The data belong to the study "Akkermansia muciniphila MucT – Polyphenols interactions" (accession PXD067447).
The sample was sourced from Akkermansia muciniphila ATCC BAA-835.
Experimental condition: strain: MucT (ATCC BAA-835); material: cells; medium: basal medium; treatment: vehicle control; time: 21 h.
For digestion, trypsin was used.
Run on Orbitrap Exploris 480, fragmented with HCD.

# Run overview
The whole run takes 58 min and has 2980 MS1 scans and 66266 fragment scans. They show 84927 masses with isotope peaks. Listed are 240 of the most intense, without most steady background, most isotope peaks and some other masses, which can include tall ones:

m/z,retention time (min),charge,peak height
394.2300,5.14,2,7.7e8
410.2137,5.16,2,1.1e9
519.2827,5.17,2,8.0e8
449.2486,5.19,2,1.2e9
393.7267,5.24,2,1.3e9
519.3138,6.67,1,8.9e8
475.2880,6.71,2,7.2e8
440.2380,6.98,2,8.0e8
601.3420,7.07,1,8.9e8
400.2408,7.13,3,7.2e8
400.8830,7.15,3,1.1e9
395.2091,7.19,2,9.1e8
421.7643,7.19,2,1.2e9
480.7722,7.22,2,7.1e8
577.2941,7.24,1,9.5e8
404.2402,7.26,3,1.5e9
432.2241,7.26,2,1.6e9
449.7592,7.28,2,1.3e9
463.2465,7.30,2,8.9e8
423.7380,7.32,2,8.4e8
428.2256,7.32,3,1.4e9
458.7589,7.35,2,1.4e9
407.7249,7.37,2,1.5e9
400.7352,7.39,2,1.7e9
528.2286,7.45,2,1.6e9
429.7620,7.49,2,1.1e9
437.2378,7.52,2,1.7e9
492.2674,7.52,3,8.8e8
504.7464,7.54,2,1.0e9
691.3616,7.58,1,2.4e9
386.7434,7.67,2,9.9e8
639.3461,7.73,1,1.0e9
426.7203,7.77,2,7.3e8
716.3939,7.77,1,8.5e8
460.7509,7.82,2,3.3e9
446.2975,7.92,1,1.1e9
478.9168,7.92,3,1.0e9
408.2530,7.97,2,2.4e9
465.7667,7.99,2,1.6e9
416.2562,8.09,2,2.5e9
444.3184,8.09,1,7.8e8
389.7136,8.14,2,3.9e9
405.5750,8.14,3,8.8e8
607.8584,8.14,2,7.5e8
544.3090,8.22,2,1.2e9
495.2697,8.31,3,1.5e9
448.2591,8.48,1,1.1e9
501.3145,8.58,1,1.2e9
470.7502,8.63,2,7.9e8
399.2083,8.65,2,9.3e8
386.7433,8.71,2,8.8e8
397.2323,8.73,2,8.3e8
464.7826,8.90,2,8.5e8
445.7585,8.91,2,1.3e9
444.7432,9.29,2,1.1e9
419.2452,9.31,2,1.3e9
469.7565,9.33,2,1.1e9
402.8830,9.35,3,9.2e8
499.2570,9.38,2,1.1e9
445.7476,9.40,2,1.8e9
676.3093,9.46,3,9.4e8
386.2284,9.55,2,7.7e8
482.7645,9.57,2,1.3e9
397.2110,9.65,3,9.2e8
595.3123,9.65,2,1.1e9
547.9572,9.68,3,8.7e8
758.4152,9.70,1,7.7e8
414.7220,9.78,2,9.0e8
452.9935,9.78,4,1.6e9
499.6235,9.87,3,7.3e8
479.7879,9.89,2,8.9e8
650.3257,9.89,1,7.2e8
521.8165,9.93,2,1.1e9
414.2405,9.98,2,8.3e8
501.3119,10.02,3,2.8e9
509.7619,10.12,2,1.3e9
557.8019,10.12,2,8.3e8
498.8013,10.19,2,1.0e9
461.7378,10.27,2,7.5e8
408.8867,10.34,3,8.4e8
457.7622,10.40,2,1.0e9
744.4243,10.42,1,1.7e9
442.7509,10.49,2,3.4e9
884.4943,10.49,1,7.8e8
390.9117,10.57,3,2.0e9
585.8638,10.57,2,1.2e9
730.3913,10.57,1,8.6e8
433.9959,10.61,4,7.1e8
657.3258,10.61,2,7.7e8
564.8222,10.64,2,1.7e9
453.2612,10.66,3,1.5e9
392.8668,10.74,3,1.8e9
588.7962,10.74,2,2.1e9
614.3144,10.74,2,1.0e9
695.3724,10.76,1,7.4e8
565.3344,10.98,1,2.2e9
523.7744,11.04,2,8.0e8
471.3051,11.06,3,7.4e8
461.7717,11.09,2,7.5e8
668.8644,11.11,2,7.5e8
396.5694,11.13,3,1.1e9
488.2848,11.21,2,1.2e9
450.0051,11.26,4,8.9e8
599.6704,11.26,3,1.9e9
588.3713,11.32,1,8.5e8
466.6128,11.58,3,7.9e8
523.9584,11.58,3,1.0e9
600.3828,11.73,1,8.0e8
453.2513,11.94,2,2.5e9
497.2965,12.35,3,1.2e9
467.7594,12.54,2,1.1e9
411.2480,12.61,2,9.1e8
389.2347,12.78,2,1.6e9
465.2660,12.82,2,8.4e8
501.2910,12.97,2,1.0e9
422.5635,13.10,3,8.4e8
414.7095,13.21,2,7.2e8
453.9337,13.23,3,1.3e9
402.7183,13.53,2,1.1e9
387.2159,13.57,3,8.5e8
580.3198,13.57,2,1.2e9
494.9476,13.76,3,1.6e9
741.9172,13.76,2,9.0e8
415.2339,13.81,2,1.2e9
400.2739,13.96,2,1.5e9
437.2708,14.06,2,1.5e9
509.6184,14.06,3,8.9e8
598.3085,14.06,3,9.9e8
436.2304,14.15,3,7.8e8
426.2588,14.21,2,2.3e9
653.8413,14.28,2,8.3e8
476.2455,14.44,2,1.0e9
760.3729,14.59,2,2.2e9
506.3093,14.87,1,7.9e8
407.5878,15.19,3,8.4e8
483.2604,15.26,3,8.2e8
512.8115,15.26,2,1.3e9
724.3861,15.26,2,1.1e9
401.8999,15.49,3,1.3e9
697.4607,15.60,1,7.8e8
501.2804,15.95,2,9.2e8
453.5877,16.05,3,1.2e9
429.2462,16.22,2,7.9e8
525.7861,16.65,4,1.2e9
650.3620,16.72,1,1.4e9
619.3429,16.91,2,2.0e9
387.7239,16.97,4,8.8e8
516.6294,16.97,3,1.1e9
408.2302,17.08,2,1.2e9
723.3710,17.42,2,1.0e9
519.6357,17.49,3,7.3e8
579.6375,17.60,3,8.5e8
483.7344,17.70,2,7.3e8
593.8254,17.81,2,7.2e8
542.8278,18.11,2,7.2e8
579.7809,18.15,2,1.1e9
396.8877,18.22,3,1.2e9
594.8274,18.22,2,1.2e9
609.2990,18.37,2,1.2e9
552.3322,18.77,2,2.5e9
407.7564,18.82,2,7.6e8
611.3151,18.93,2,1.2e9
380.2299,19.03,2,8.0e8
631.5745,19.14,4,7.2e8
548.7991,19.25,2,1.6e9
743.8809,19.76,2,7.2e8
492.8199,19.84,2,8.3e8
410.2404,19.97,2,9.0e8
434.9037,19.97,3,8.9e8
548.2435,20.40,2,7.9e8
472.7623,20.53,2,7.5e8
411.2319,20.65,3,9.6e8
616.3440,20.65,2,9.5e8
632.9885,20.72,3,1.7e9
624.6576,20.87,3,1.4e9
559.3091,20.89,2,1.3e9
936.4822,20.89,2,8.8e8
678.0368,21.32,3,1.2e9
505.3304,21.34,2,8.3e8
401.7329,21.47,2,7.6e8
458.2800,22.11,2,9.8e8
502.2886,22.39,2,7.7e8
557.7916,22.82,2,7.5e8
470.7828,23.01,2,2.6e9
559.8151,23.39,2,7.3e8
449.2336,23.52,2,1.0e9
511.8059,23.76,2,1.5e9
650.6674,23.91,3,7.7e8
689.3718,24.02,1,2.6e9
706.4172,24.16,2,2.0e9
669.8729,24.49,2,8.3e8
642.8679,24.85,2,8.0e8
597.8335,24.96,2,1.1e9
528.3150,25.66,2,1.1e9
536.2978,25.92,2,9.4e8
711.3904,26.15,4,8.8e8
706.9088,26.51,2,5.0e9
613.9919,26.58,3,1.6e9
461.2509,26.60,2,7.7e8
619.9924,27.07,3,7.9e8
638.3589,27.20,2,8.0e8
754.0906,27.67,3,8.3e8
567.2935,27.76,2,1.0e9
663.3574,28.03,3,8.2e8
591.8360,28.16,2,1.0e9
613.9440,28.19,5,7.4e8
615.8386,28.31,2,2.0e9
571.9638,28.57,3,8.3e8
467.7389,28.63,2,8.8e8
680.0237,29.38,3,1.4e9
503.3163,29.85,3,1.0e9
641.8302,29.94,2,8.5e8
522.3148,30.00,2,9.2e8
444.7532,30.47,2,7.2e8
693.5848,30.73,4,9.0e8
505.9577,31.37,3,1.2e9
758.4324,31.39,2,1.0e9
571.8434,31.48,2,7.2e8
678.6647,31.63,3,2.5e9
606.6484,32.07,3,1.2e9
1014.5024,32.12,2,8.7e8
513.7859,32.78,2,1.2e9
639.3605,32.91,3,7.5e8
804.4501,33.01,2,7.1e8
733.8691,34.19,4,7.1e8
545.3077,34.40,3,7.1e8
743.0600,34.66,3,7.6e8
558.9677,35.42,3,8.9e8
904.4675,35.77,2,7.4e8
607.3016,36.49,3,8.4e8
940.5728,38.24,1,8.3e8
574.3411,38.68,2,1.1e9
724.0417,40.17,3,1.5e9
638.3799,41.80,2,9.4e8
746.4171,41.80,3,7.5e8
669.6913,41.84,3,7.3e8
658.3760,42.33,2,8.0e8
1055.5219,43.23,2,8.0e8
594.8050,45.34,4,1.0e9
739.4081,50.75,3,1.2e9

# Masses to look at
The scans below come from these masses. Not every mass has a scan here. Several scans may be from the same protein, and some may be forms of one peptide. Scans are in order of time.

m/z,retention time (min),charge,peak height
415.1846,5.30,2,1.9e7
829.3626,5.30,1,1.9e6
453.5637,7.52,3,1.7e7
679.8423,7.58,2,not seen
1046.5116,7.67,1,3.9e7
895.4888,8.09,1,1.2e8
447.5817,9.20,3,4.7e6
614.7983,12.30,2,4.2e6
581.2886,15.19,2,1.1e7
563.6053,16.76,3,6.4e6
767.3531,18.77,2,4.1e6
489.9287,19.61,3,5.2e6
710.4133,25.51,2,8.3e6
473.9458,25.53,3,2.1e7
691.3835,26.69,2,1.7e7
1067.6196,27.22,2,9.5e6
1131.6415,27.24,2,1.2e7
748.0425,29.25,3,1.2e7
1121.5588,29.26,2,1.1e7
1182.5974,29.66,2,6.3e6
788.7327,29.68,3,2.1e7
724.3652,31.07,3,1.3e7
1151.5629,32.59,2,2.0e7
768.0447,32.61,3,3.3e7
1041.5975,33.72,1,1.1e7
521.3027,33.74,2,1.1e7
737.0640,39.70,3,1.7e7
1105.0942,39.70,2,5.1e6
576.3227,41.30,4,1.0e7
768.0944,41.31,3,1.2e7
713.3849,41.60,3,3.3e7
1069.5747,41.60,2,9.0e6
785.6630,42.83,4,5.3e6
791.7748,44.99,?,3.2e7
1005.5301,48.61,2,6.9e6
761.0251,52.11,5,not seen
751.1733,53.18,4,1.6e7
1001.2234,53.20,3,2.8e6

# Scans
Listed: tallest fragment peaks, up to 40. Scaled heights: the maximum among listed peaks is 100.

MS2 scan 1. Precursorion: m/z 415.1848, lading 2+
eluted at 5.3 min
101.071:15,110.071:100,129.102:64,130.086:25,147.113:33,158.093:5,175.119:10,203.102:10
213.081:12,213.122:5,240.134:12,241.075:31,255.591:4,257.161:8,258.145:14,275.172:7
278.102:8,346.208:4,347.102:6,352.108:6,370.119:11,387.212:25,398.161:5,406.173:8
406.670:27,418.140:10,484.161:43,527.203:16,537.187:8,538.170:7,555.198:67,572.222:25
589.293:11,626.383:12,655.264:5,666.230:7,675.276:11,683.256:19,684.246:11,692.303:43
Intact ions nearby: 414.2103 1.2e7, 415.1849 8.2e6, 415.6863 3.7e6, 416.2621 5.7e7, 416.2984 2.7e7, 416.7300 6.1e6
Annotated peaks: 147.113 (y1 +K); 275.172 (y2 +Q); 346.208 (y3 +A); 589.293 (y5 +EN); 692.303 (y6 +C); 241.075 (b2 +HC); 370.119 (b3 +E); 484.161 (b4 +N); 555.198 (b5 +A); 278.102 (b5++); 683.256 (b6 +Q); 129.102 (y1-H2O); 130.086 (y1-NH3); 257.161 (y2-H2O); 258.145 (y2-NH3); 675.276 (y6-NH3); 352.108 (b3-H2O); 537.187 (b5-H2O); 538.170 (b5-NH3); 666.230 (b6-NH3); 213.081 (a2); 527.203 (a5); 655.264 (a6); 406.670 (prec-NH3++); 347.102 (internal-CEN); 418.140 (internal-CENA); 101.071 (imm(Q)); 110.071 (imm(H))
Leading candidate: HCENAQK
Posterior probability: 0.99
Protein: O-acetylhomoserine/O-acetylserine sulfhydrylase (Amuc_0790, B2UQ89)

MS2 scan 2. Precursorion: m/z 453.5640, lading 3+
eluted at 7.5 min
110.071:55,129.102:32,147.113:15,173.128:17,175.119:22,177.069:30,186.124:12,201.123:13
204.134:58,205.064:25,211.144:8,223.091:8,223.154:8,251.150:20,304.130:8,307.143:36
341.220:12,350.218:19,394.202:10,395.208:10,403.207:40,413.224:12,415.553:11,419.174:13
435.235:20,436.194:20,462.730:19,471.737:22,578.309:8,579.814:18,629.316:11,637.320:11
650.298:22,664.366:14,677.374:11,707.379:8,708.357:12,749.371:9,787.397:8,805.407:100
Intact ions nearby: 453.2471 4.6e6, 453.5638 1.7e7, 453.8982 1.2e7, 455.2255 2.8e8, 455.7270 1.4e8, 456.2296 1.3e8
Annotated peaks: 175.119 (y1 +R); 413.224 (y3 +TH); 637.320 (y5 +SH); 708.357 (y6 +A); 805.407 (y7 +P); 403.207 (y7++); 471.737 (y8++ +H); 629.316 (y11++ +CVL); 205.064 (b2 +TC); 304.130 (b3 +V); 787.397 (y7-H2O); 394.202 (y7-H2O++); 462.730 (y8-H2O++); 177.069 (a2); 223.154 (internal-LH-CO); 251.150 (internal-LH); 350.218 (internal-VLH); 110.071 (imm(H))
Leading candidate: TCVLHPASHTHR
Posterior probability: 0.99
Protein: O-acetylhomoserine/O-acetylserine sulfhydrylase (Amuc_0790, B2UQ89)

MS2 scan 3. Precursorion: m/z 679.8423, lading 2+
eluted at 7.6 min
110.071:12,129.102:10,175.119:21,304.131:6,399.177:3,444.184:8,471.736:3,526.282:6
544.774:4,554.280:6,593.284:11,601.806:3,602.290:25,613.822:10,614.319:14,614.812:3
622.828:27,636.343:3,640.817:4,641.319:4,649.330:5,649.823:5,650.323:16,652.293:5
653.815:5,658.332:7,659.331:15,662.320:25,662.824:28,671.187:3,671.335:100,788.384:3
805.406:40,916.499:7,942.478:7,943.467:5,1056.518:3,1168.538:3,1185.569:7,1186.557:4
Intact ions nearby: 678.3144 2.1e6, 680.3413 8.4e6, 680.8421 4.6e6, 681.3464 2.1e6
The same neutral mass as scan 2, in a different charge state and at about the same time. Recurring here: that scan's b3, y1, y7 and y8++.
Annotated peaks: 175.119 (y1 +R); 805.406 (y7); 942.478 (y8 +H); 471.736 (y8++); 304.131 (b3 +TCV); 554.280 (b5 +LH); 788.384 (y7-NH3); 526.282 (a5); 671.335 (prec-NH3++); 110.071 (imm(H))
Leading candidate: TCVLHPASHTHR
Posterior probability: 0.90
Protein: O-acetylhomoserine/O-acetylserine sulfhydrylase (Amuc_0790, B2UQ89)

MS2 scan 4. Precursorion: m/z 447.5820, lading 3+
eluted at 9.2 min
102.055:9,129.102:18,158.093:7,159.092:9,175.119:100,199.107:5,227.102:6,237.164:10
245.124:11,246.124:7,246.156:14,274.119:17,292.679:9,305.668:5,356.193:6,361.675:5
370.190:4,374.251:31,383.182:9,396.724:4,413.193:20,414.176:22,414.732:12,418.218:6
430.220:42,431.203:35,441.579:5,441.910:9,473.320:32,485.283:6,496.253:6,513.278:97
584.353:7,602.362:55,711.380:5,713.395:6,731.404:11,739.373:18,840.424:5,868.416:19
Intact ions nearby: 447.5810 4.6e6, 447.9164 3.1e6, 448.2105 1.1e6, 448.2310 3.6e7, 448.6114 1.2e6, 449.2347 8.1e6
Annotated peaks: 374.251 (y3 +ARK); 473.320 (y4 +V); 237.164 (y4++); 356.193 (b3 +LQN); 868.416 (b8); 129.102 (y1-H2O); 840.424 (a8); 441.579 (prec-H2O+++); 441.910 (prec-NH3+++); 102.055 (imm(E))
Leading candidate: LQNPTNEAVARK
Posterior probability: 0.75
Lower-ranked matches: LQNPTNAEVARK, 0.10
The peaks leave doubt about the order of one residue pair.
Protein: O-acetylhomoserine/O-acetylserine sulfhydrylase (Amuc_0790, B2UQ89), if the peptide is right

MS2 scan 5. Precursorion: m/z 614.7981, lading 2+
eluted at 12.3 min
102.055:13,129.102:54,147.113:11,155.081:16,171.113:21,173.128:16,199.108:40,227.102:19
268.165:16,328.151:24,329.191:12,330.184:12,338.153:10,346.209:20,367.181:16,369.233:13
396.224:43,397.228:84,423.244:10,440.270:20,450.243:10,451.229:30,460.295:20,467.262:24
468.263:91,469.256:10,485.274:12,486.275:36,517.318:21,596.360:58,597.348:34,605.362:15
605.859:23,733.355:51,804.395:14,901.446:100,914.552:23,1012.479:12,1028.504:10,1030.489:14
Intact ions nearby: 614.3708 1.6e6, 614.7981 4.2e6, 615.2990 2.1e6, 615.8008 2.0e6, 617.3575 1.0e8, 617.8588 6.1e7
Annotated peaks: 147.113 (y1 +K); 733.355 (y6); 367.181 (y6++); 804.395 (y7 +A); 901.446 (y8 +P); 451.229 (y8++); 1030.489 (y9 +E); 199.108 (b2 +TP); 328.151 (b3 +E); 129.102 (y1-H2O); 1012.479 (y9-H2O); 171.113 (a2); 102.055 (imm(E))
Leading candidate: TPEPAPMQETK
Posterior probability: 0.99
Protein: Siroheme decarboxylase (Amuc_0542, B2UP10)

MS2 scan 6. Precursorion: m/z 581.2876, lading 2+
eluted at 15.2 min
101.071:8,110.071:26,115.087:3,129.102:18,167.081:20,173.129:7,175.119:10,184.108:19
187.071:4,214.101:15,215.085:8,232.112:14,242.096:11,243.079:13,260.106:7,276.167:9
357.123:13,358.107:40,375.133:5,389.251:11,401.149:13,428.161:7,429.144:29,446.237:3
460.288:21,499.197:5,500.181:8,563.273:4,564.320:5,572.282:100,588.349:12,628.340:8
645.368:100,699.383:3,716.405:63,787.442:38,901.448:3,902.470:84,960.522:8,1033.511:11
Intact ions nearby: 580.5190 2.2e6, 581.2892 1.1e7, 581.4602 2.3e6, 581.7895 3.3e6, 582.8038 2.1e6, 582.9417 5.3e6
Annotated peaks: 175.119 (y1 +R); 276.167 (y2 +T); 389.251 (y3 +L); 460.288 (y4 +A); 588.349 (y5 +Q); 645.368 (y6 +G); 716.405 (y7 +A); 787.442 (y8 +A); 902.470 (y9 +D); 1033.511 (y10 +M); 260.106 (b2 +QM); 375.133 (b3 +D); 628.340 (y6-NH3); 699.383 (y7-NH3); 242.096 (b2-H2O); 243.079 (b2-NH3); 357.123 (b3-H2O); 358.107 (b3-NH3); 428.161 (b4-H2O); 429.144 (b4-NH3); 499.197 (b5-H2O); 500.181 (b5-NH3); 101.071 (a1); 232.112 (a2); 572.282 (prec-H2O++); 187.071 (internal-DA)
Leading candidate: QMDAAGQALTR
Posterior probability: 0.99
Protein: DNA repair protein RecN (Amuc_0877, B2UQH5)

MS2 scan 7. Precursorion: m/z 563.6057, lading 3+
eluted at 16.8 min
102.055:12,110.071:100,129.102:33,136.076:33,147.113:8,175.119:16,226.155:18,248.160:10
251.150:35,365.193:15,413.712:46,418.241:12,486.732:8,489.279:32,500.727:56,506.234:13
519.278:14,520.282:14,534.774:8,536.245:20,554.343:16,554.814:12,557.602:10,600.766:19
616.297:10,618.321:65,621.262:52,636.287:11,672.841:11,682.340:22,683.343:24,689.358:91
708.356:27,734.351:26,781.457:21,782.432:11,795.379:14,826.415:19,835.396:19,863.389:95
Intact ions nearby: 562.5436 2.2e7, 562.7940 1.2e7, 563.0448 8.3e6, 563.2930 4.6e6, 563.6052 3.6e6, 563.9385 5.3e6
Annotated peaks: 175.119 (y1 +R); 418.241 (y4 +ATA); 489.279 (y5 +A); 618.321 (y6 +E); 689.358 (y7 +A); 826.415 (y8 +H); 413.712 (y8++); 534.774 (y10++ +LE); 506.234 (b4); 621.262 (b5 +D); 734.351 (b6 +L); 863.389 (b7 +E); 500.727 (b8++ +H); 536.245 (b9++ +A); 600.766 (b10++ +E); 636.287 (b11++ +A); 835.396 (a7); 557.602 (prec-H2O+++); 102.055 (imm(E)); 110.071 (imm(H)); 136.076 (imm(Y))
Leading candidate: RAYDDLEHAEAATAR
Posterior probability: 0.99
Protein: DNA repair protein RecN (Amuc_0877, B2UQH5)

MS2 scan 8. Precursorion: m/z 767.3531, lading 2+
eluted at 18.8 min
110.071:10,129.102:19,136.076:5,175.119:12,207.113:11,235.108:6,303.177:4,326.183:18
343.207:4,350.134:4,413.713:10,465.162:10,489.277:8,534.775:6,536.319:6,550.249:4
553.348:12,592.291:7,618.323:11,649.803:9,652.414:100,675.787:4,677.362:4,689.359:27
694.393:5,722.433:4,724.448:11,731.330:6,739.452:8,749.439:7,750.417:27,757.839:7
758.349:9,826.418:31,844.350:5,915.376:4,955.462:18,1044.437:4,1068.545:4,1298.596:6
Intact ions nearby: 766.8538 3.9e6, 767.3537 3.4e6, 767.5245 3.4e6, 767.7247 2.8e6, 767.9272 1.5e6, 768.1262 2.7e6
Annotated peaks: 175.119 (y1 +R); 489.277 (y5); 618.323 (y6 +E); 689.359 (y7 +A); 826.418 (y8 +H); 413.713 (y8++); 955.462 (y9 +E); 1068.545 (y10 +L); 534.775 (y10++); 592.291 (y11++ +D); 1298.596 (y12 +D); 649.803 (y12++); 731.330 (y13++ +Y); 235.108 (b2 +AY); 350.134 (b3 +D); 465.162 (b4 +D); 844.350 (b7 +LEH); 915.376 (b8 +A); 1044.437 (b9 +E); 207.113 (a2); 758.349 (prec-NH3++); 110.071 (imm(H)); 136.076 (imm(Y))
Leading candidate: AYDDLEHAEAATAR selected as M+1
Posterior probability: 0.99
Protein: DNA repair protein RecN (Amuc_0877, B2UQH5)

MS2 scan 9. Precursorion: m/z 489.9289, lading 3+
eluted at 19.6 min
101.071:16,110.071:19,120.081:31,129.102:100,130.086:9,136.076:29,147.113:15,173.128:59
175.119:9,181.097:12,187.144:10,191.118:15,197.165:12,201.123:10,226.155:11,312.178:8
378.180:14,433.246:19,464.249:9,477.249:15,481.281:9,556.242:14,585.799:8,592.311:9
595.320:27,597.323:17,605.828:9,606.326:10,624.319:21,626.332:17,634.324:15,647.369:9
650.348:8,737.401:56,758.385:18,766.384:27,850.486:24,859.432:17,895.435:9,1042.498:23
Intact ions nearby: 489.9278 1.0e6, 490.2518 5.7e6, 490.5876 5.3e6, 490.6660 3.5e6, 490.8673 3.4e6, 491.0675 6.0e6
Annotated peaks: 175.119 (y1 +R); 312.178 (y2 +H); 556.242 (y4 +DE); 766.384 (y6 +PL); 895.435 (y7 +E); 1042.498 (y8 +F); 585.799 (y9++ +K); 634.324 (y10++ +P); 201.123 (b2 +TV); 173.128 (a2); 110.071 (imm(H)); 120.081 (imm(F))
Leading candidate: TVPKFEPLDEHR
Posterior probability: 0.90
Protein: Uncharacterized protein (CXT95_07540, A0AAX0WJ80)

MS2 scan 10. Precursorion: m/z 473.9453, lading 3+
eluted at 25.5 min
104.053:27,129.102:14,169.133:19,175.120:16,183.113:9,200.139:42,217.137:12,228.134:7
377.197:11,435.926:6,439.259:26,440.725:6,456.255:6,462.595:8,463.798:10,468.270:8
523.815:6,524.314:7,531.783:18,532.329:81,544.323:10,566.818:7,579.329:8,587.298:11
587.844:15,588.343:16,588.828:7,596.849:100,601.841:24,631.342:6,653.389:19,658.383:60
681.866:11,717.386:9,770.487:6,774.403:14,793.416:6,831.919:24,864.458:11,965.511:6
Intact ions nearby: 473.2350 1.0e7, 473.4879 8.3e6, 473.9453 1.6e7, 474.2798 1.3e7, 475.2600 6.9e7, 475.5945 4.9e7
Annotated peaks: 175.120 (y1 +R); 544.323 (y4 +QQL); 770.487 (y6 +LL); 463.798 (y7++ +R); 532.329 (y8++ +H); 596.849 (y9++ +E); 653.389 (y10++ +L); 228.134 (b2 +NL); 566.818 (b9++); 523.815 (y8-NH3++); 587.844 (y9-H2O++); 588.343 (y9-NH3++); 200.139 (a2); 468.270 (prec-NH3+++); 524.314 (y8-NH3++ M+1)
Leading candidate: NLEHRLLQQLR
Posterior probability: 0.99
Protein: Glycosyl transferase family 8 (Amuc_0939, B2UQN6)
Likely also present: LMNPTADVFEKR, charge 3, m/z 474.25; its peaks: 579.329 (y4); 793.416 (y6); 864.458 (y7); 965.511 (y8)

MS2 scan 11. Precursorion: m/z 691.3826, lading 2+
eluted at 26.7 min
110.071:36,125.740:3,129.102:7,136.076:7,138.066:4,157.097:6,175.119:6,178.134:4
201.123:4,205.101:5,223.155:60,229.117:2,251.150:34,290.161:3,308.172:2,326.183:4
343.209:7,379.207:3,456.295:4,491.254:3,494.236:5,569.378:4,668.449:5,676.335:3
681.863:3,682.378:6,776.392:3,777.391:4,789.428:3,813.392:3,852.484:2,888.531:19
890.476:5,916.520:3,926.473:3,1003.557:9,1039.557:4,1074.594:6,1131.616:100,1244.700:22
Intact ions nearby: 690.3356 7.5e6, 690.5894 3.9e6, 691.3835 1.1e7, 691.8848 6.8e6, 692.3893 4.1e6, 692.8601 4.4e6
Annotated peaks: 175.119 (y1 +R); 343.209 (y3 +PA); 456.295 (y4 +L); 569.378 (y5 +L); 668.449 (y6 +V); 888.531 (y8 +GY); 1003.557 (y9 +D); 1074.594 (y10 +A); 1131.616 (y11 +G); 1244.700 (y12 +I); 251.150 (b2 +HI); 308.172 (b3 +G); 379.207 (b4 +A); 494.236 (b5 +D); 813.392 (b8 +GYV); 926.473 (b9 +L); 1039.557 (b10 +L); 326.183 (y3-NH3); 290.161 (b3-H2O); 223.155 (a2); 682.378 (prec-H2O++); 110.071 (imm(H)); 136.076 (imm(Y))
Leading candidate: HIGADGYVLLPAR
Posterior probability: 0.99
Protein: Siroheme decarboxylase (Amuc_0542, B2UP10)

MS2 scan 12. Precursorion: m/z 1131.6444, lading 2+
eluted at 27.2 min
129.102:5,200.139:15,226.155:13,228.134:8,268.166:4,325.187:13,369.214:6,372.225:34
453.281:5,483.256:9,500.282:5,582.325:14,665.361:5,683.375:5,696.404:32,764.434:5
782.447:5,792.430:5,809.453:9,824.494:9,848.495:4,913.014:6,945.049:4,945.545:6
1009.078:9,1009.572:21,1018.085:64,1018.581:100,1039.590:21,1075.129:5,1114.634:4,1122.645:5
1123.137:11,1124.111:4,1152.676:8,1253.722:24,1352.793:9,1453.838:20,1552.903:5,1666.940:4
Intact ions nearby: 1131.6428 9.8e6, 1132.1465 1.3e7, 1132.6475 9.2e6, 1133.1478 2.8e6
Annotated peaks: 372.225 (y3 +PKQ); 500.282 (y4 +Q); 696.404 (y6 +PV); 824.494 (y7 +K); 1039.590 (y9 +SQ); 1152.676 (y10 +I); 1253.722 (y11 +T); 1352.793 (y12 +V); 1453.838 (y13 +T); 1552.903 (y14 +V); 1666.940 (y15 +N); 913.014 (y17++ +GT); 1018.085 (y19++ +PL); 228.134 (b2 +NL); 325.187 (b3 +P); 809.453 (b8); 1009.572 (b10 +TV); 483.256 (y4-NH3); 582.325 (y5-NH3); 1009.078 (y19-H2O++); 792.430 (b8-NH3); 200.139 (a2); 1122.645 (prec-H2O++); 1123.137 (prec-NH3++); 226.155 (internal-KP); 268.166 (internal-PLG); 369.214 (internal-PLGT); 453.281 (internal-QKPV); 1018.581 (y19++ M+1)
Leading candidate: NLPLGTNVTVTISQKPVQPKQ
Posterior probability: 0.99
Protein: Uncharacterized protein (CXT95_07540, A0AAX0WJ80)

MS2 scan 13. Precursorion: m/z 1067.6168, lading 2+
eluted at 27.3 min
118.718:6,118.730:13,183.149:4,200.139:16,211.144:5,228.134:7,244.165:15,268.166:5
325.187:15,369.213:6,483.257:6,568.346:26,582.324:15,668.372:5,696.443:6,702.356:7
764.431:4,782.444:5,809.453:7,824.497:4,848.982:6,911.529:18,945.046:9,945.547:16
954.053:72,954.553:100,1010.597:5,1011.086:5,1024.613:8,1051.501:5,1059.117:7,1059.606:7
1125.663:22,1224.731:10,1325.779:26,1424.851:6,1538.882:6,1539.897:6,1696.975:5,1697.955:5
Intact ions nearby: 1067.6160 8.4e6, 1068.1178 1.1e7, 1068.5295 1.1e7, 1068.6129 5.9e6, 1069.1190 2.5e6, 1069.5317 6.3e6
Compared with scan 12, the neutral mass is about 128.06 Da lighter. Recurring here: scan 12's b2, b3 and b8. Moved by the same mass: that scan's y3 to 244.165 (y2 here), y6 to 568.346 (y5 here), y7 to 696.443 (y6 here), y9 to 911.529 (y8 here), y10 to 1024.613 (y9 here).
Annotated peaks: 244.165 (y2 +PK); 568.346 (y5 +PVQ); 696.443 (y6 +K); 824.497 (y7 +Q); 911.529 (y8 +S); 1024.613 (y9 +I); 1125.663 (y10 +T); 1224.731 (y11 +V); 1325.779 (y12 +T); 1424.851 (y13 +V); 1538.882 (y14 +N); 1696.975 (y16 +GT); 848.982 (y16++); 954.053 (y18++ +PL); 1010.597 (y19++ +L); 228.134 (b2 +NL); 325.187 (b3 +P); 809.453 (b8); 945.046 (y18-H2O++); 945.547 (y18-NH3++); 200.139 (a2); 183.149 (internal-LP-CO); 211.144 (internal-LP); 268.166 (internal-PLG); 369.213 (internal-PLGT); 483.257 (internal-PLGTN); 582.324 (internal-PLGTNV); 954.553 (y18++ M+1); 1539.897 (y14 M+1)
Leading candidate: NLPLGTNVTVTISQKPVQPK
Posterior probability: 0.99
Protein: Uncharacterized protein (CXT95_07540, A0AAX0WJ80)

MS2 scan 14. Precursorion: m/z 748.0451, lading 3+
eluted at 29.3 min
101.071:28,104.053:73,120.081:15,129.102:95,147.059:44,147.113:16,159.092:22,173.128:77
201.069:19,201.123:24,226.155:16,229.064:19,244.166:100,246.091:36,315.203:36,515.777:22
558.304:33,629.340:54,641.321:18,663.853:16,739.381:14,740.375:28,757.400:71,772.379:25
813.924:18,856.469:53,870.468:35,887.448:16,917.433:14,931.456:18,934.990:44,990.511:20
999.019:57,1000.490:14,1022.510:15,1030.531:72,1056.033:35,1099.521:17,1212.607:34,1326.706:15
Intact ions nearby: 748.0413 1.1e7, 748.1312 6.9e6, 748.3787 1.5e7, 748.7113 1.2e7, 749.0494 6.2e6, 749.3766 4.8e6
Annotated peaks: 147.113 (y1 +K); 244.166 (y2 +P); 315.203 (y3 +A); 558.304 (y5 +GW); 629.340 (y6 +A); 757.400 (y7 +Q); 856.469 (y8 +V); 813.924 (y14++); 870.468 (y15++ +L); 934.990 (y16++ +E); 999.019 (y17++ +Q); 1056.033 (y18++ +N); 246.091 (b2 +MN); 772.379 (b6); 1099.521 (b9 +PET); 1212.607 (b10 +L); 129.102 (y1-H2O); 226.155 (y2-H2O); 740.375 (y7-NH3); 990.511 (y17-NH3++); 229.064 (b2-NH3); 101.071 (imm(Q)); 104.053 (imm(M)); 159.092 (imm(W))
Leading candidate: MNQELRPETLC(pam)VQAGWAPK
Posterior probability: 0.90
Protein: O-acetylhomoserine/O-acetylserine sulfhydrylase (Amuc_0790, B2UQ89)

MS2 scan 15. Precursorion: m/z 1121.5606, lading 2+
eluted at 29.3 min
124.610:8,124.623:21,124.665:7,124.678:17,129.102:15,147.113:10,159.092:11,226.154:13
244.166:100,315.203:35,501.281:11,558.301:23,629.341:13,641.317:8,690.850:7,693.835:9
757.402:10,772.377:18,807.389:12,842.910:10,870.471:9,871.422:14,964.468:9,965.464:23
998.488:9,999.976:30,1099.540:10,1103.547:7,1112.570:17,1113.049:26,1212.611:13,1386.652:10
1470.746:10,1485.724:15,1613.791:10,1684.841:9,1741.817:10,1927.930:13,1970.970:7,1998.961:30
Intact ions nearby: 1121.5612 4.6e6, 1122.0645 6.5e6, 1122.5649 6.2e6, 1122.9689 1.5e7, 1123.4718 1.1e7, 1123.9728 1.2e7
Same neutral mass as scan 14, at another charge and at about the same time. The peaks in common include that scan's b10, y1, y2, y3, y5, y6, y7 and y15++.
Annotated peaks: 147.113 (y1 +K); 244.166 (y2 +P); 315.203 (y3 +A); 501.281 (y4 +W); 558.301 (y5 +G); 629.341 (y6 +A); 757.402 (y7 +Q); 1470.746 (y13); 870.471 (y15++ +LR); 772.377 (b6); 998.488 (b8 +PE); 1099.540 (b9 +T); 1212.611 (b10 +L); 1386.652 (b11 +C(pam)); 693.835 (b11++); 1485.724 (b12 +V); 1613.791 (b13 +Q); 807.389 (b13++); 1684.841 (b14 +A); 842.910 (b14++); 1741.817 (b15 +G); 871.422 (b15++); 1927.930 (b16 +W); 964.468 (b16++); 1998.961 (b17 +A); 999.976 (b17++); 129.102 (y1-H2O); 226.154 (y2-H2O); 1970.970 (a17); 1112.570 (prec-H2O++); 1113.049 (prec-NH3++); 159.092 (imm(W))
Leading candidate: MNQELRPETLC(pam)VQAGWAPK
Posterior probability: 0.90
Protein: O-acetylhomoserine/O-acetylserine sulfhydrylase (Amuc_0790, B2UQ89)

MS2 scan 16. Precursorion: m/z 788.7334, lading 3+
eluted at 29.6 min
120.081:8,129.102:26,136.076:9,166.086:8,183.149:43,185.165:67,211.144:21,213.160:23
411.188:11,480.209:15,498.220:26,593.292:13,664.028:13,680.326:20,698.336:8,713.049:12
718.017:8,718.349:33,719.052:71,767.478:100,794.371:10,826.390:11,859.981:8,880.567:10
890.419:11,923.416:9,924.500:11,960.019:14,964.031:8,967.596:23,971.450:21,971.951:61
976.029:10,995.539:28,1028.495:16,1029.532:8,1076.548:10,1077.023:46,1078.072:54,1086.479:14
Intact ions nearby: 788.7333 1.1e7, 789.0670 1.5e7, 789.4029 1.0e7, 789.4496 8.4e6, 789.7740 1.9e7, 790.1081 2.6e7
Annotated peaks: 794.371 (y7); 923.416 (y8 +E); 1086.479 (y9 +Y); 971.450 (y16++); 718.017 (y18+++ +PI); 213.160 (b2 +VL); 129.102 (y1-H2O); 185.165 (a2); 120.081 (imm(F)); 136.076 (imm(Y))
Leading candidate: VLPIYQSTTFKYETSEQMAK
Posterior probability: 0.90
Protein: O-acetylhomoserine/O-acetylserine sulfhydrylase (Amuc_0790, B2UQ89)

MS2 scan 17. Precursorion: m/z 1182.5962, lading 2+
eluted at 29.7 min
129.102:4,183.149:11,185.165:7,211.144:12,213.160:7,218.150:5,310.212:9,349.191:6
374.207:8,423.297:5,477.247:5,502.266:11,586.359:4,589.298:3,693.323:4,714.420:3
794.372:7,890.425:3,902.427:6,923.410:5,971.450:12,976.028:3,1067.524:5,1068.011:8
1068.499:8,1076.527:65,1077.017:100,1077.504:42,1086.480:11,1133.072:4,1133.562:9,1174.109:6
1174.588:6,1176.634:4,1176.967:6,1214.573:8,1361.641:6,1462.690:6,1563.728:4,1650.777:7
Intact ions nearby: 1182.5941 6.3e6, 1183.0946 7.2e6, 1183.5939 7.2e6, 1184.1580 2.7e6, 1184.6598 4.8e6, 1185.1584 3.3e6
The same neutral mass as scan 16, in a different charge state and at about the same time. Shared peaks include that scan's b2, y7, y8, y9 and y16++.
Annotated peaks: 218.150 (y2 +AK); 349.191 (y3 +M); 477.247 (y4 +Q); 693.323 (y6 +SE); 794.372 (y7 +T); 923.410 (y8 +E); 1086.480 (y9 +Y); 1214.573 (y10 +K); 1361.641 (y11 +F); 1462.690 (y12 +T); 1563.728 (y13 +T); 1650.777 (y14 +S); 971.450 (y16++ +YQ); 1076.527 (y18++ +PI); 213.160 (b2 +VL); 310.212 (b3 +P); 423.297 (b4 +I); 586.359 (b5 +Y); 714.420 (b6 +Q); 129.102 (y1-H2O); 1068.011 (y18-NH3++); 185.165 (a2); 183.149 (internal-LP-CO); 211.144 (internal-LP); 374.207 (internal-PIY); 502.266 (internal-PIYQ); 589.298 (internal-PIYQS)
Leading candidate: VLPIYQSTTFKYETSEQMAK
Posterior probability: 0.99
Protein: O-acetylhomoserine/O-acetylserine sulfhydrylase (Amuc_0790, B2UQ89)

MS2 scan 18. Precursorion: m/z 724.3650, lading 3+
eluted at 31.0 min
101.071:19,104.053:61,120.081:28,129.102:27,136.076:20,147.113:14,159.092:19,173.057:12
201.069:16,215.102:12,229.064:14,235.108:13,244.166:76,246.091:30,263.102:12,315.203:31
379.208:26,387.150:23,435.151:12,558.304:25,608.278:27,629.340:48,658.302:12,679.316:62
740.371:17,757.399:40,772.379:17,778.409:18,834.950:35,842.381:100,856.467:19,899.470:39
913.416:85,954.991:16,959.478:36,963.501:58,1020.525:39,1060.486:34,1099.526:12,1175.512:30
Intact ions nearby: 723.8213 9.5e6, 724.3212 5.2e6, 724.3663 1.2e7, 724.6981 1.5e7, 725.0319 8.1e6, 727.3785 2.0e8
Against scan 15, this peptide measures about 71.03 Da lighter. Recurring here: scan 15's b6, b9, y1, y2, y3, y5, y6 and y7. Moved by the same mass, divided by the ion's charge: scan 15's y15++ to 834.950.
Annotated peaks: 147.113 (y1 +K); 244.166 (y2 +P); 315.203 (y3 +A); 558.304 (y5 +GW); 629.340 (y6 +A); 757.399 (y7 +Q); 856.467 (y8 +V); 959.478 (y9 +C); 778.409 (y14++); 834.950 (y15++ +L); 899.470 (y16++ +E); 963.501 (y17++ +Q); 1020.525 (y18++ +N); 246.091 (b2 +MN); 772.379 (b6); 1099.526 (b9 +PET); 129.102 (y1-H2O); 740.371 (y7-NH3); 954.991 (y17-NH3++); 229.064 (b2-NH3); 101.071 (imm(Q)); 104.053 (imm(M)); 159.092 (imm(W))
Leading candidate: MNQELRPETLCVQAGWAPK
Posterior probability: 0.99
Protein: O-acetylhomoserine/O-acetylserine sulfhydrylase (Amuc_0790, B2UQ89)
Likely also present: GDVDFAYANDFGR, charge 2, m/z 723.82; its peaks: 173.057 (b2); 379.208 (y3); 387.150 (b4); 608.278 (y5); 679.316 (y6); 842.381 (y7); 913.416 (y8); 1060.486 (y9); 1175.512 (y10)

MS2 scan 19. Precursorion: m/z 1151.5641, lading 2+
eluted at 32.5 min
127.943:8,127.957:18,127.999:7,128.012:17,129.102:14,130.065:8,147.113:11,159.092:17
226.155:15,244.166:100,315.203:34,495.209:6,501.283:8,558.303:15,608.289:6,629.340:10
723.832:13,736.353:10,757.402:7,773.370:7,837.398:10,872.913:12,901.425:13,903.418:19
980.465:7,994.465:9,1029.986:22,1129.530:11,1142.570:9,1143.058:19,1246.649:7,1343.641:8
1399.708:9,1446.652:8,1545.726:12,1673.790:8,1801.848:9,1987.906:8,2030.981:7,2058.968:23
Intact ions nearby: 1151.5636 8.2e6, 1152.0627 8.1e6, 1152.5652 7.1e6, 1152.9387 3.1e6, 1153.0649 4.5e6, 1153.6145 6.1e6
Relative to scan 18, the neutral mass is about 131.04 Da heavier. Shared peaks include that scan's y1, y2, y3, y5, y6 and y7. Shifted by that mass: scan 18's b6 to 903.418 (b7 here).
Annotated peaks: 147.113 (y1 +K); 244.166 (y2 +P); 315.203 (y3 +A); 501.283 (y4 +W); 558.303 (y5 +G); 629.340 (y6 +A); 757.402 (y7 +Q); 1399.708 (y13); 903.418 (b7); 1129.530 (b9 +PE); 1343.641 (b11 +TL); 1446.652 (b12 +C); 723.832 (b12++); 1545.726 (b13 +V); 773.370 (b13++); 1673.790 (b14 +Q); 837.398 (b14++); 872.913 (b15++ +A); 1801.848 (b16 +G); 901.425 (b16++); 1987.906 (b17 +W); 994.465 (b17++); 2058.968 (b18 +A); 1029.986 (b18++); 129.102 (y1-H2O); 226.155 (y2-H2O); 1142.570 (prec-H2O++); 1143.058 (prec-NH3++); 159.092 (imm(W))
Leading candidate: MMNQELRPETLCVQAGWAPK
Posterior probability: 0.99
Protein: O-acetylhomoserine/O-acetylserine sulfhydrylase (Amuc_0790, B2UQ89)

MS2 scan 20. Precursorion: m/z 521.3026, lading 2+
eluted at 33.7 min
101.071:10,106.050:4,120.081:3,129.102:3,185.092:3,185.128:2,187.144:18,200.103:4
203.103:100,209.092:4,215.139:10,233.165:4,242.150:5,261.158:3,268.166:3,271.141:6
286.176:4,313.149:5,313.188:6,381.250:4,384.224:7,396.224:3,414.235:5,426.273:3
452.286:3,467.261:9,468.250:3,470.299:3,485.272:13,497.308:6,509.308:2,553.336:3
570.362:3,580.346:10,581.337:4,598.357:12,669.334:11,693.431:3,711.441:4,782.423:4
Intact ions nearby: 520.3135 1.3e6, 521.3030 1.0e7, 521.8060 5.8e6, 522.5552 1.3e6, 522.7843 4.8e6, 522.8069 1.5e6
Annotated peaks: 106.050 (y1 +S); 203.103 (y2 +P); 215.139 (b2 +TL); 286.176 (b3 +A); 414.235 (b4 +Q); 485.272 (b5 +A); 598.357 (b6 +L); 711.441 (b7 +L); 185.092 (y2-H2O); 313.149 (y3-H2O); 268.166 (b3-H2O); 396.224 (b4-H2O); 467.261 (b5-H2O); 468.250 (b5-NH3); 580.346 (b6-H2O); 693.431 (b7-H2O); 187.144 (a2); 570.362 (a6); 185.128 (internal-LA); 200.103 (internal-AQ); 242.150 (internal-LQ); 271.141 (internal-AQA); 313.188 (internal-LAQ); 384.224 (internal-LAQA); 426.273 (internal-QALL); 452.286 (internal-LLQP); 101.071 (imm(Q))
Leading candidate: TLAQALLQPS
Posterior probability: 0.99
Protein: DNA repair protein RecN (Amuc_0877, B2UQH5)

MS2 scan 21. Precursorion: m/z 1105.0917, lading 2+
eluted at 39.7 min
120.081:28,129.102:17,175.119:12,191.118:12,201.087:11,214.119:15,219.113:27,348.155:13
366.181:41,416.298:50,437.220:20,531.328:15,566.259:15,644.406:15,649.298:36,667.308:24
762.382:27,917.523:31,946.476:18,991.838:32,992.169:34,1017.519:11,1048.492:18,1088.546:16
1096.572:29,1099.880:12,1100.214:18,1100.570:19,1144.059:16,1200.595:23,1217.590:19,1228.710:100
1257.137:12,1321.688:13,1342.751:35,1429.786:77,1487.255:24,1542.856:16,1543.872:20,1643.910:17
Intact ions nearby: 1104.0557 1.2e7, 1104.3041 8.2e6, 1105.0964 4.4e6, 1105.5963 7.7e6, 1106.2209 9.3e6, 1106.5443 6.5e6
Annotated peaks: 416.298 (y3 +IRK); 531.328 (y4 +D); 644.406 (y5 +L); 917.523 (y7 +C(pam)V); 1228.710 (y10 +PTL); 1342.751 (y11 +N); 1429.786 (y12 +S); 1542.856 (y13 +I); 1643.910 (y14 +T); 219.113 (b2 +AF); 366.181 (b3 +F); 437.220 (b4 +A); 566.259 (b5 +E); 667.308 (b6 +T); 129.102 (y1-H2O); 649.298 (b6-H2O); 762.382 (b7-H2O); 191.118 (a2); 1096.572 (prec-NH3++); 201.087 (internal-AE); 348.155 (internal-FAE); 120.081 (imm(F)); 1543.872 (y13 M+1)
Leading candidate: AFFAETISNPTLC(pam)VLDIRK
Posterior probability: 0.75
Protein: O-acetylhomoserine/O-acetylserine sulfhydrylase (Amuc_0790, B2UQ89), if the peptide is right

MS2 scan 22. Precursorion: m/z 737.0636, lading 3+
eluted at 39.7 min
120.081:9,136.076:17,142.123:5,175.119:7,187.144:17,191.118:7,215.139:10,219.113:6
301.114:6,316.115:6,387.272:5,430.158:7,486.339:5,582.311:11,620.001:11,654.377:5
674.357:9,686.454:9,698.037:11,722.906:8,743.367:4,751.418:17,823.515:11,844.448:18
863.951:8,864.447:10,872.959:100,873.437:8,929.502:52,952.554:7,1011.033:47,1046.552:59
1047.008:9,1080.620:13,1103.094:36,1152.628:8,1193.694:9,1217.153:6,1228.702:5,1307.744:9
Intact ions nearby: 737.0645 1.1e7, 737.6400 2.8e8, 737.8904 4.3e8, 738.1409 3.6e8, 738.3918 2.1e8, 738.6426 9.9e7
Annotated peaks: no ion series assigned
Leading candidate: unidentified

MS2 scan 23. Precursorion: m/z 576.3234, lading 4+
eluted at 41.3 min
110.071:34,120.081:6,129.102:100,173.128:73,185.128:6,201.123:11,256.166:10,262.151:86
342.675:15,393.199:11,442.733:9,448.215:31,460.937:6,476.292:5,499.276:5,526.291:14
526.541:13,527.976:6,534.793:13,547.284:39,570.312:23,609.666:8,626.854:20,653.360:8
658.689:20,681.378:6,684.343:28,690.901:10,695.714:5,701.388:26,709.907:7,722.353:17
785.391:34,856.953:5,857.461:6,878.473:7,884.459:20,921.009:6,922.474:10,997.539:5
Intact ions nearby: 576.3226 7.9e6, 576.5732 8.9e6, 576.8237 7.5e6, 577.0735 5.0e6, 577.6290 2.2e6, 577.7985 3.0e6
Annotated peaks: 262.151 (y2 +SR); 448.215 (y4 +AD); 547.284 (y5 +V); 684.343 (y6 +H); 342.675 (y6++); 785.391 (y7 +T); 393.199 (y7++); 884.459 (y8 +V); 442.733 (y8++); 997.539 (y9 +I); 499.276 (y9++); 534.793 (y10++ +A); 570.312 (y11++ +A); 626.854 (y12++ +L); 690.901 (y13++ +K); 460.937 (y13+++); 609.666 (y17+++); 658.689 (y18+++ +F); 701.388 (y19+++ +K); 526.291 (y19++++); 201.123 (b2 +SI); 476.292 (b4 +KF); 722.353 (b6 +MD); 922.474 (b8 +SL); 653.360 (b12++); 709.907 (b13++ +I); 173.128 (a2); 185.128 (internal-LA); 256.166 (internal-LAA); 110.071 (imm(H)); 120.081 (imm(F)); 526.541 (y19++++ M+1)
Leading candidate: SIKFMDSLKLAAIVTHVADSR
Posterior probability: 0.90
Lower-ranked matches: AIKFM(ox)DSLKLAAIVTHVADSR, 0.10
Different peptides fit this precursor.
Protein: O-acetylhomoserine/O-acetylserine sulfhydrylase (Amuc_0790, B2UQ89)

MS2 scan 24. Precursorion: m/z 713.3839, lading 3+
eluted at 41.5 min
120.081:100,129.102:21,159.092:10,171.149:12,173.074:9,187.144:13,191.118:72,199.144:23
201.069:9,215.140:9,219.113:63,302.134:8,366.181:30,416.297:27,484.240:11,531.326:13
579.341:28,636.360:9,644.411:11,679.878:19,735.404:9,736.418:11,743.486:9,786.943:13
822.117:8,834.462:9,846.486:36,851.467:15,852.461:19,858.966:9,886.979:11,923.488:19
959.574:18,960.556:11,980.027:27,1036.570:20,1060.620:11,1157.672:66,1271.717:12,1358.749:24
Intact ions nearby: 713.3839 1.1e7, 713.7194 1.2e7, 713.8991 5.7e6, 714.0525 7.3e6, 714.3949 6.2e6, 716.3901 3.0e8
Annotated peaks: 416.297 (y3 +IRK); 531.326 (y4 +D); 644.411 (y5 +L); 743.486 (y6 +V); 846.486 (y7 +C); 959.574 (y8 +L); 1060.620 (y9 +T); 1157.672 (y10 +P); 579.341 (y10++); 1271.717 (y11 +N); 636.360 (y11++); 1358.749 (y12 +S); 679.878 (y12++); 736.418 (y13++ +I); 786.943 (y14++ +T); 851.467 (y15++ +E); 886.979 (y16++ +A); 219.113 (b2 +AF); 366.181 (b3 +F); 129.102 (y1-H2O); 191.118 (a2); 187.144 (internal-TI-CO); 215.140 (internal-TI); 302.134 (internal-AET); 120.081 (imm(F))
Leading candidate: AFFAETISNPTLCVLDIRK
Posterior probability: 0.99
Protein: O-acetylhomoserine/O-acetylserine sulfhydrylase (Amuc_0790, B2UQ89)

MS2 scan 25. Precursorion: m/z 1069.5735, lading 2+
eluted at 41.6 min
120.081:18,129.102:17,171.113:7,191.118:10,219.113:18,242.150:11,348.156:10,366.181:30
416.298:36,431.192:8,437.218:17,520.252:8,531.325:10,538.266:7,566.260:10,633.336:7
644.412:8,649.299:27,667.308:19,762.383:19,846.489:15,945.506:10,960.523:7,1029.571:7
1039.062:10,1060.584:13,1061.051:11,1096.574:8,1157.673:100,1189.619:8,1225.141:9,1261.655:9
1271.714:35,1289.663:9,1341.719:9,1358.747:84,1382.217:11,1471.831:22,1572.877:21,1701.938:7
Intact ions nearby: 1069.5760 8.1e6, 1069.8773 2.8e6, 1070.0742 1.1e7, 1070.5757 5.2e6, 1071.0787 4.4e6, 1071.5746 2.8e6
Same neutral mass as scan 24, in a different charge state and at about the same time. Shared peaks include that scan's b3, y3, y4, y5, y7, y10, y11 and y12.
Annotated peaks: 416.298 (y3 +IRK); 531.325 (y4 +D); 644.412 (y5 +L); 846.489 (y7 +CV); 1157.673 (y10 +PTL); 1271.714 (y11 +N); 1358.747 (y12 +S); 1471.831 (y13 +I); 1572.877 (y14 +T); 960.523 (y17++ +FAE); 219.113 (b2 +AF); 366.181 (b3 +F); 437.218 (b4 +A); 566.260 (b5 +E); 667.308 (b6 +T); 129.102 (y1-H2O); 1341.719 (y12-NH3); 649.299 (b6-H2O); 762.383 (b7-H2O); 191.118 (a2); 538.266 (a5); 1061.051 (prec-NH3++); 348.156 (internal-FAE); 120.081 (imm(F))
Leading candidate: AFFAETISNPTLCVLDIRK
Posterior probability: 0.99
Protein: O-acetylhomoserine/O-acetylserine sulfhydrylase (Amuc_0790, B2UQ89)

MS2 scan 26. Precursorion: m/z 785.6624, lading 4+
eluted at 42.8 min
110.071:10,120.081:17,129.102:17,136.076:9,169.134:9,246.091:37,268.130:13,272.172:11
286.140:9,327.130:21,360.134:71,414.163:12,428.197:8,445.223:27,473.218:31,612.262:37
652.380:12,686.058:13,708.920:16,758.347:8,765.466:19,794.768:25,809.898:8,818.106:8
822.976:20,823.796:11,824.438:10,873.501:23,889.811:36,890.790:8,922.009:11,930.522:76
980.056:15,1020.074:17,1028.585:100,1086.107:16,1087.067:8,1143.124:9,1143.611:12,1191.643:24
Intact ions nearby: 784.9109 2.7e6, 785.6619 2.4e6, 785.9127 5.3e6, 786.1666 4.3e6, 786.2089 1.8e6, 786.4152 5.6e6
Annotated peaks: 652.380 (y11++); 708.920 (y12++ +L); 765.466 (y13++ +I); 822.976 (y14++ +D); 873.501 (y15++ +T); 930.522 (y16++ +N); 980.056 (y17++ +V); 1028.585 (y18++ +P); 686.058 (y18+++); 1086.107 (y19++ +D); 1143.124 (y20++ +N); 1191.643 (y21++ +P); 794.768 (y21+++); 889.811 (y24+++ +PTS); 246.091 (b2 +MN); 360.134 (b3 +N); 473.218 (b4 +I); 758.347 (b7 +PTS); 922.009 (y16-NH3++); 1020.074 (y18-NH3++); 445.223 (a4); 268.130 (internal-PTS-H2O); 286.140 (internal-PTS); 327.130 (internal-PND); 414.163 (internal-SPND); 612.262 (internal-PTSPND); 120.081 (imm(F))
Leading candidate: MNNIPTSPNDPVNTDILLVAEDRIKGFR
Posterior probability: 0.99
Protein: Siroheme decarboxylase (Amuc_0542, B2UP10)

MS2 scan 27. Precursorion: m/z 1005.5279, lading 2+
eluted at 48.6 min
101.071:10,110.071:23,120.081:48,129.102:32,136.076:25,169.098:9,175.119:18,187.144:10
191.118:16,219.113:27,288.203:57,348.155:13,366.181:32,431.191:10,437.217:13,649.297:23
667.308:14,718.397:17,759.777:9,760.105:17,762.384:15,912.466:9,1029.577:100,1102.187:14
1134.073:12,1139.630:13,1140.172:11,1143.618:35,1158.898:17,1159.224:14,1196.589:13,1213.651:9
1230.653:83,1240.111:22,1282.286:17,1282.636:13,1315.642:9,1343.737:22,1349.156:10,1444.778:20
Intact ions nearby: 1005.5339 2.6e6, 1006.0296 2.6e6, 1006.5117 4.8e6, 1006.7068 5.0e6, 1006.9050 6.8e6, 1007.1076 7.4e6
Against scan 24, the neutral mass is about 128.09 Da lighter. Shared peaks include scan 24's b2 and b3. Moved by the same mass: that scan's y3 to 288.203 (y2 here), y7 to 718.397 (y6 here), y10 to 1029.577 (y9 here), y11 to 1143.618 (y10 here), y12 to 1230.653 (y11 here).
Annotated peaks: 175.119 (y1 +R); 288.203 (y2 +I); 718.397 (y6); 1029.577 (y9 +PTL); 1143.618 (y10 +N); 1230.653 (y11 +S); 1343.737 (y12 +I); 1444.778 (y13 +T); 219.113 (b2 +AF); 366.181 (b3 +F); 437.217 (b4 +A); 667.308 (b6 +ET); 649.297 (b6-H2O); 762.384 (b7-H2O); 191.118 (a2); 348.155 (internal-FAE); 120.081 (imm(F))
Leading candidate: AFFAETISNPTLCVLDIR
Posterior probability: 0.99
Protein: O-acetylhomoserine/O-acetylserine sulfhydrylase (Amuc_0790, B2UQ89)

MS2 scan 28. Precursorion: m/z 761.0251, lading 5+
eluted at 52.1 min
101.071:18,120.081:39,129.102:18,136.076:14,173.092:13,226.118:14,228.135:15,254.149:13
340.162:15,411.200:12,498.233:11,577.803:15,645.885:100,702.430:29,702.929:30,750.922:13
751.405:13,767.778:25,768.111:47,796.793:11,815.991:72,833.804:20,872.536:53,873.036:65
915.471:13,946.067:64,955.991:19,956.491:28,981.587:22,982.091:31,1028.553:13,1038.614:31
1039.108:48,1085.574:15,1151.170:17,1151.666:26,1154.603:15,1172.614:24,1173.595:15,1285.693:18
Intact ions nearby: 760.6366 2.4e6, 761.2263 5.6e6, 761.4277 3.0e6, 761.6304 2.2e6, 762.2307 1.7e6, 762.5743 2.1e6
Annotated peaks: 645.885 (y11++); 702.430 (y12++ +L); 815.991 (y14++ +LN); 872.536 (y15++ +L); 946.067 (y16++ +F); 981.587 (y17++ +A); 1038.614 (y18++ +N); 1151.170 (y20++ +PQ); 767.778 (y20+++); 796.793 (y21+++ +S); 173.092 (b2 +AT); 915.471 (b8); 1028.553 (b9 +L); 1085.574 (b10 +G); 1172.614 (b11 +S); 1285.693 (b12 +I); 955.991 (b18++); 254.149 (b3-H2O); 1154.603 (b11-H2O); 577.803 (b11-H2O++); 226.118 (internal-PQ); 228.135 (internal-VQ); 340.162 (internal-PQN); 411.200 (internal-PQNA); 101.071 (imm(Q)); 120.081 (imm(F)); 702.929 (y12++ M+1); 768.111 (y20+++ M+1); 873.036 (y15++ M+1); 956.491 (b18++ M+1); 982.091 (y17++ M+1); 1039.108 (y18++ M+1); 1151.666 (y20++ M+1)
Leading candidate: ATVQLMRDLGSIQSPQNAFLLNLGLETLHLRVPR
Posterior probability: 0.90
Protein: O-acetylhomoserine/O-acetylserine sulfhydrylase (Amuc_0790, B2UQ89)

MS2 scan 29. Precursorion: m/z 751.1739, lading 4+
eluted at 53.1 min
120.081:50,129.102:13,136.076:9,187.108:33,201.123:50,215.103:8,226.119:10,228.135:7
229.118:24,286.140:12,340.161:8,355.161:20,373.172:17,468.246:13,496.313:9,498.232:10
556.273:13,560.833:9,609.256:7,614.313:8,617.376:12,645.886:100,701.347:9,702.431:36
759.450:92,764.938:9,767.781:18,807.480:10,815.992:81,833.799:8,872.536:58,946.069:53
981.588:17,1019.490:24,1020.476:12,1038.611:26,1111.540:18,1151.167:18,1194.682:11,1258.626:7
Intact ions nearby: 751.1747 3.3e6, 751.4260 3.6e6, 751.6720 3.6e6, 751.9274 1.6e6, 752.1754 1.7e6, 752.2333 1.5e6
Against scan 28, the neutral mass is about 799.42 Da lighter. The peaks in common include scan 28's y12++, y14++, y15++, y16++, y17++, y18++, y20++ and y20+++.
Annotated peaks: 496.313 (y8++); 560.833 (y9++ +E); 617.376 (y10++ +L); 645.886 (y11++ +G); 702.431 (y12++ +L); 759.450 (y13++ +N); 815.992 (y14++ +L); 872.536 (y15++ +L); 946.069 (y16++ +F); 981.588 (y17++ +A); 1038.611 (y18++ +N); 1151.167 (y20++ +PQ); 767.781 (y20+++); 1194.682 (y21++ +S); 229.118 (b2 +DL); 286.140 (b3 +G); 373.172 (b4 +S); 614.313 (b6 +IQ); 701.347 (b7 +S); 1111.540 (b11); 807.480 (y14-NH3++); 355.161 (b4-H2O); 468.246 (b5-H2O); 201.123 (a2); 226.119 (internal-PQ); 228.135 (internal-LN); 340.161 (internal-PQN); 120.081 (imm(F))
Leading candidate: DLGSIQSPQNAFLLNLGLETLHLRVPR
Posterior probability: 0.99
Protein: O-acetylhomoserine/O-acetylserine sulfhydrylase (Amuc_0790, B2UQ89)

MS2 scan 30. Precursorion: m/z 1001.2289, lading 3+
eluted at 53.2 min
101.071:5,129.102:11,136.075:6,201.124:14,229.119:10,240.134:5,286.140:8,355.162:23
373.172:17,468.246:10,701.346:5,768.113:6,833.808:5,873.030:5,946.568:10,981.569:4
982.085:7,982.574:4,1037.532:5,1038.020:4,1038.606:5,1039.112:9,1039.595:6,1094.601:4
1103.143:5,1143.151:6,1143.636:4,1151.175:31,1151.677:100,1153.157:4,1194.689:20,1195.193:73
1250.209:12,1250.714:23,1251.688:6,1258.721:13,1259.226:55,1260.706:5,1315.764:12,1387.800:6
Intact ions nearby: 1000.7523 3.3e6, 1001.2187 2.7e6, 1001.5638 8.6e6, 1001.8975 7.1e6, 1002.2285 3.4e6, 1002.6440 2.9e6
Same neutral mass as scan 29, at another charge and at about the same time. Recurring here: that scan's b2, b3, b4, b7, y18++, y20++ and y21++.
Annotated peaks: 1038.606 (y18++); 1151.175 (y20++ +PQ); 1194.689 (y21++ +S); 1258.721 (y22++ +Q); 229.119 (b2 +DL); 286.140 (b3 +G); 373.172 (b4 +S); 701.346 (b7 +IQS); 1250.209 (y22-NH3++); 355.162 (b4-H2O); 468.246 (b5-H2O); 201.124 (a2); 101.071 (imm(Q)); 1039.112 (y18++ M+1); 1250.714 (y22-NH3++ M+1)
Leading candidate: DLGSIQSPQNAFLLNLGLETLHLRVPR
Posterior probability: 0.90
Protein: O-acetylhomoserine/O-acetylserine sulfhydrylase (Amuc_0790, B2UQ89)

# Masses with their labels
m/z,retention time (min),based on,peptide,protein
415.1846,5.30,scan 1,HCENAQK,O-acetylhomoserine/O-acetylserine sulfhydrylase (B2UQ89)
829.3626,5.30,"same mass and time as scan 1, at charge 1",HCENAQK,O-acetylhomoserine/O-acetylserine sulfhydrylase (B2UQ89)
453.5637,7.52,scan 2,TCVLHPASHTHR,O-acetylhomoserine/O-acetylserine sulfhydrylase (B2UQ89)
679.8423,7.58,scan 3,TCVLHPASHTHR,O-acetylhomoserine/O-acetylserine sulfhydrylase (B2UQ89)
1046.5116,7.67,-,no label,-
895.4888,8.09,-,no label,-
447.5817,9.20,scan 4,LQNPTNEAVARK (uncertain),"O-acetylhomoserine/O-acetylserine sulfhydrylase (B2UQ89), if the peptide is right"
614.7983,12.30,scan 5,TPEPAPMQETK,Siroheme decarboxylase (B2UP10)
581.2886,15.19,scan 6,QMDAAGQALTR,DNA repair protein RecN (B2UQH5)
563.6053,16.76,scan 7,RAYDDLEHAEAATAR,DNA repair protein RecN (B2UQH5)
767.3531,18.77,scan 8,AYDDLEHAEAATAR selected as M+1,DNA repair protein RecN (B2UQH5)
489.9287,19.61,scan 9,TVPKFEPLDEHR,Uncharacterized protein (A0AAX0WJ80)
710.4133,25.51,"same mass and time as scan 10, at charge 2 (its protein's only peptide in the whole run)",NLEHRLLQQLR,Glycosyl transferase family 8 (B2UQN6) (rests on one peptide)
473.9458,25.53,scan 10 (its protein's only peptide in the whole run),NLEHRLLQQLR,Glycosyl transferase family 8 (B2UQN6) (rests on one peptide)
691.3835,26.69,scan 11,HIGADGYVLLPAR,Siroheme decarboxylase (B2UP10)
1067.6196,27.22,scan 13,NLPLGTNVTVTISQKPVQPK,Uncharacterized protein (A0AAX0WJ80)
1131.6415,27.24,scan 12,NLPLGTNVTVTISQKPVQPKQ,Uncharacterized protein (A0AAX0WJ80)
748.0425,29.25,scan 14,MNQELRPETLC(pam)VQAGWAPK,O-acetylhomoserine/O-acetylserine sulfhydrylase (B2UQ89)
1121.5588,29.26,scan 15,MNQELRPETLC(pam)VQAGWAPK,O-acetylhomoserine/O-acetylserine sulfhydrylase (B2UQ89)
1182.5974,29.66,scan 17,VLPIYQSTTFKYETSEQMAK,O-acetylhomoserine/O-acetylserine sulfhydrylase (B2UQ89)
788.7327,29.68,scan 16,VLPIYQSTTFKYETSEQMAK,O-acetylhomoserine/O-acetylserine sulfhydrylase (B2UQ89)
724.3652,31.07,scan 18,MNQELRPETLCVQAGWAPK,O-acetylhomoserine/O-acetylserine sulfhydrylase (B2UQ89)
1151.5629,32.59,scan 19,MMNQELRPETLCVQAGWAPK,O-acetylhomoserine/O-acetylserine sulfhydrylase (B2UQ89)
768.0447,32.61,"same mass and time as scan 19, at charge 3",MMNQELRPETLCVQAGWAPK,O-acetylhomoserine/O-acetylserine sulfhydrylase (B2UQ89)
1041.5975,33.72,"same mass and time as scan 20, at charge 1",TLAQALLQPS,DNA repair protein RecN (B2UQH5)
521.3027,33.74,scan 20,TLAQALLQPS,DNA repair protein RecN (B2UQH5)
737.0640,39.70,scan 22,no label,-
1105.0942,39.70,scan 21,AFFAETISNPTLC(pam)VLDIRK (uncertain),"O-acetylhomoserine/O-acetylserine sulfhydrylase (B2UQ89), if the peptide is right"
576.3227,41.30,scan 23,SIKFMDSLKLAAIVTHVADSR,O-acetylhomoserine/O-acetylserine sulfhydrylase (B2UQ89)
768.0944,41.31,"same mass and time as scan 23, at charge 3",SIKFMDSLKLAAIVTHVADSR,O-acetylhomoserine/O-acetylserine sulfhydrylase (B2UQ89)
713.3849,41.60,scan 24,AFFAETISNPTLCVLDIRK,O-acetylhomoserine/O-acetylserine sulfhydrylase (B2UQ89)
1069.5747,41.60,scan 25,AFFAETISNPTLCVLDIRK,O-acetylhomoserine/O-acetylserine sulfhydrylase (B2UQ89)
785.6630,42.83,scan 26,MNNIPTSPNDPVNTDILLVAEDRIKGFR,Siroheme decarboxylase (B2UP10)
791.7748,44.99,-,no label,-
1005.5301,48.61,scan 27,AFFAETISNPTLCVLDIR,O-acetylhomoserine/O-acetylserine sulfhydrylase (B2UQ89)
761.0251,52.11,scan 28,ATVQLMRDLGSIQSPQNAFLLNLGLETLHLRVPR,O-acetylhomoserine/O-acetylserine sulfhydrylase (B2UQ89)
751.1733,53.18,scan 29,DLGSIQSPQNAFLLNLGLETLHLRVPR,O-acetylhomoserine/O-acetylserine sulfhydrylase (B2UQ89)
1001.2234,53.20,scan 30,DLGSIQSPQNAFLLNLGLETLHLRVPR,O-acetylhomoserine/O-acetylserine sulfhydrylase (B2UQ89)

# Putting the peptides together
- Scans 1, 2, 3, 14, 15, 16, 17, 18, 19, 23, 24, 25, 27, 28, 29 and 30: 10 peptides of O-acetylhomoserine/O-acetylserine sulfhydrylase (Amuc_0790, B2UQ89). These scans cover residues 4-23, 29-48, 154-172, 268-308 and 360-392 of its 433 residues. Scans 4 and 21 may belong here too.
- Scans 5, 11 and 26: 3 peptides of Siroheme decarboxylase (Amuc_0542, B2UP10). These scans cover residues 1-28, 142-154 and 175-185 of its 373 residues.
- Scans 6, 7, 8 and 20: 4 peptides of DNA repair protein RecN (Amuc_0877, B2UQH5). These scans cover residues 172-186, 357-367 and 543-552 of its 552 residues.
- Scans 9, 12 and 13: 3 peptides of Uncharacterized protein (CXT95_07540, A0AAX0WJ80). These scans cover residues 66-77 and 259-279 of its 279 residues.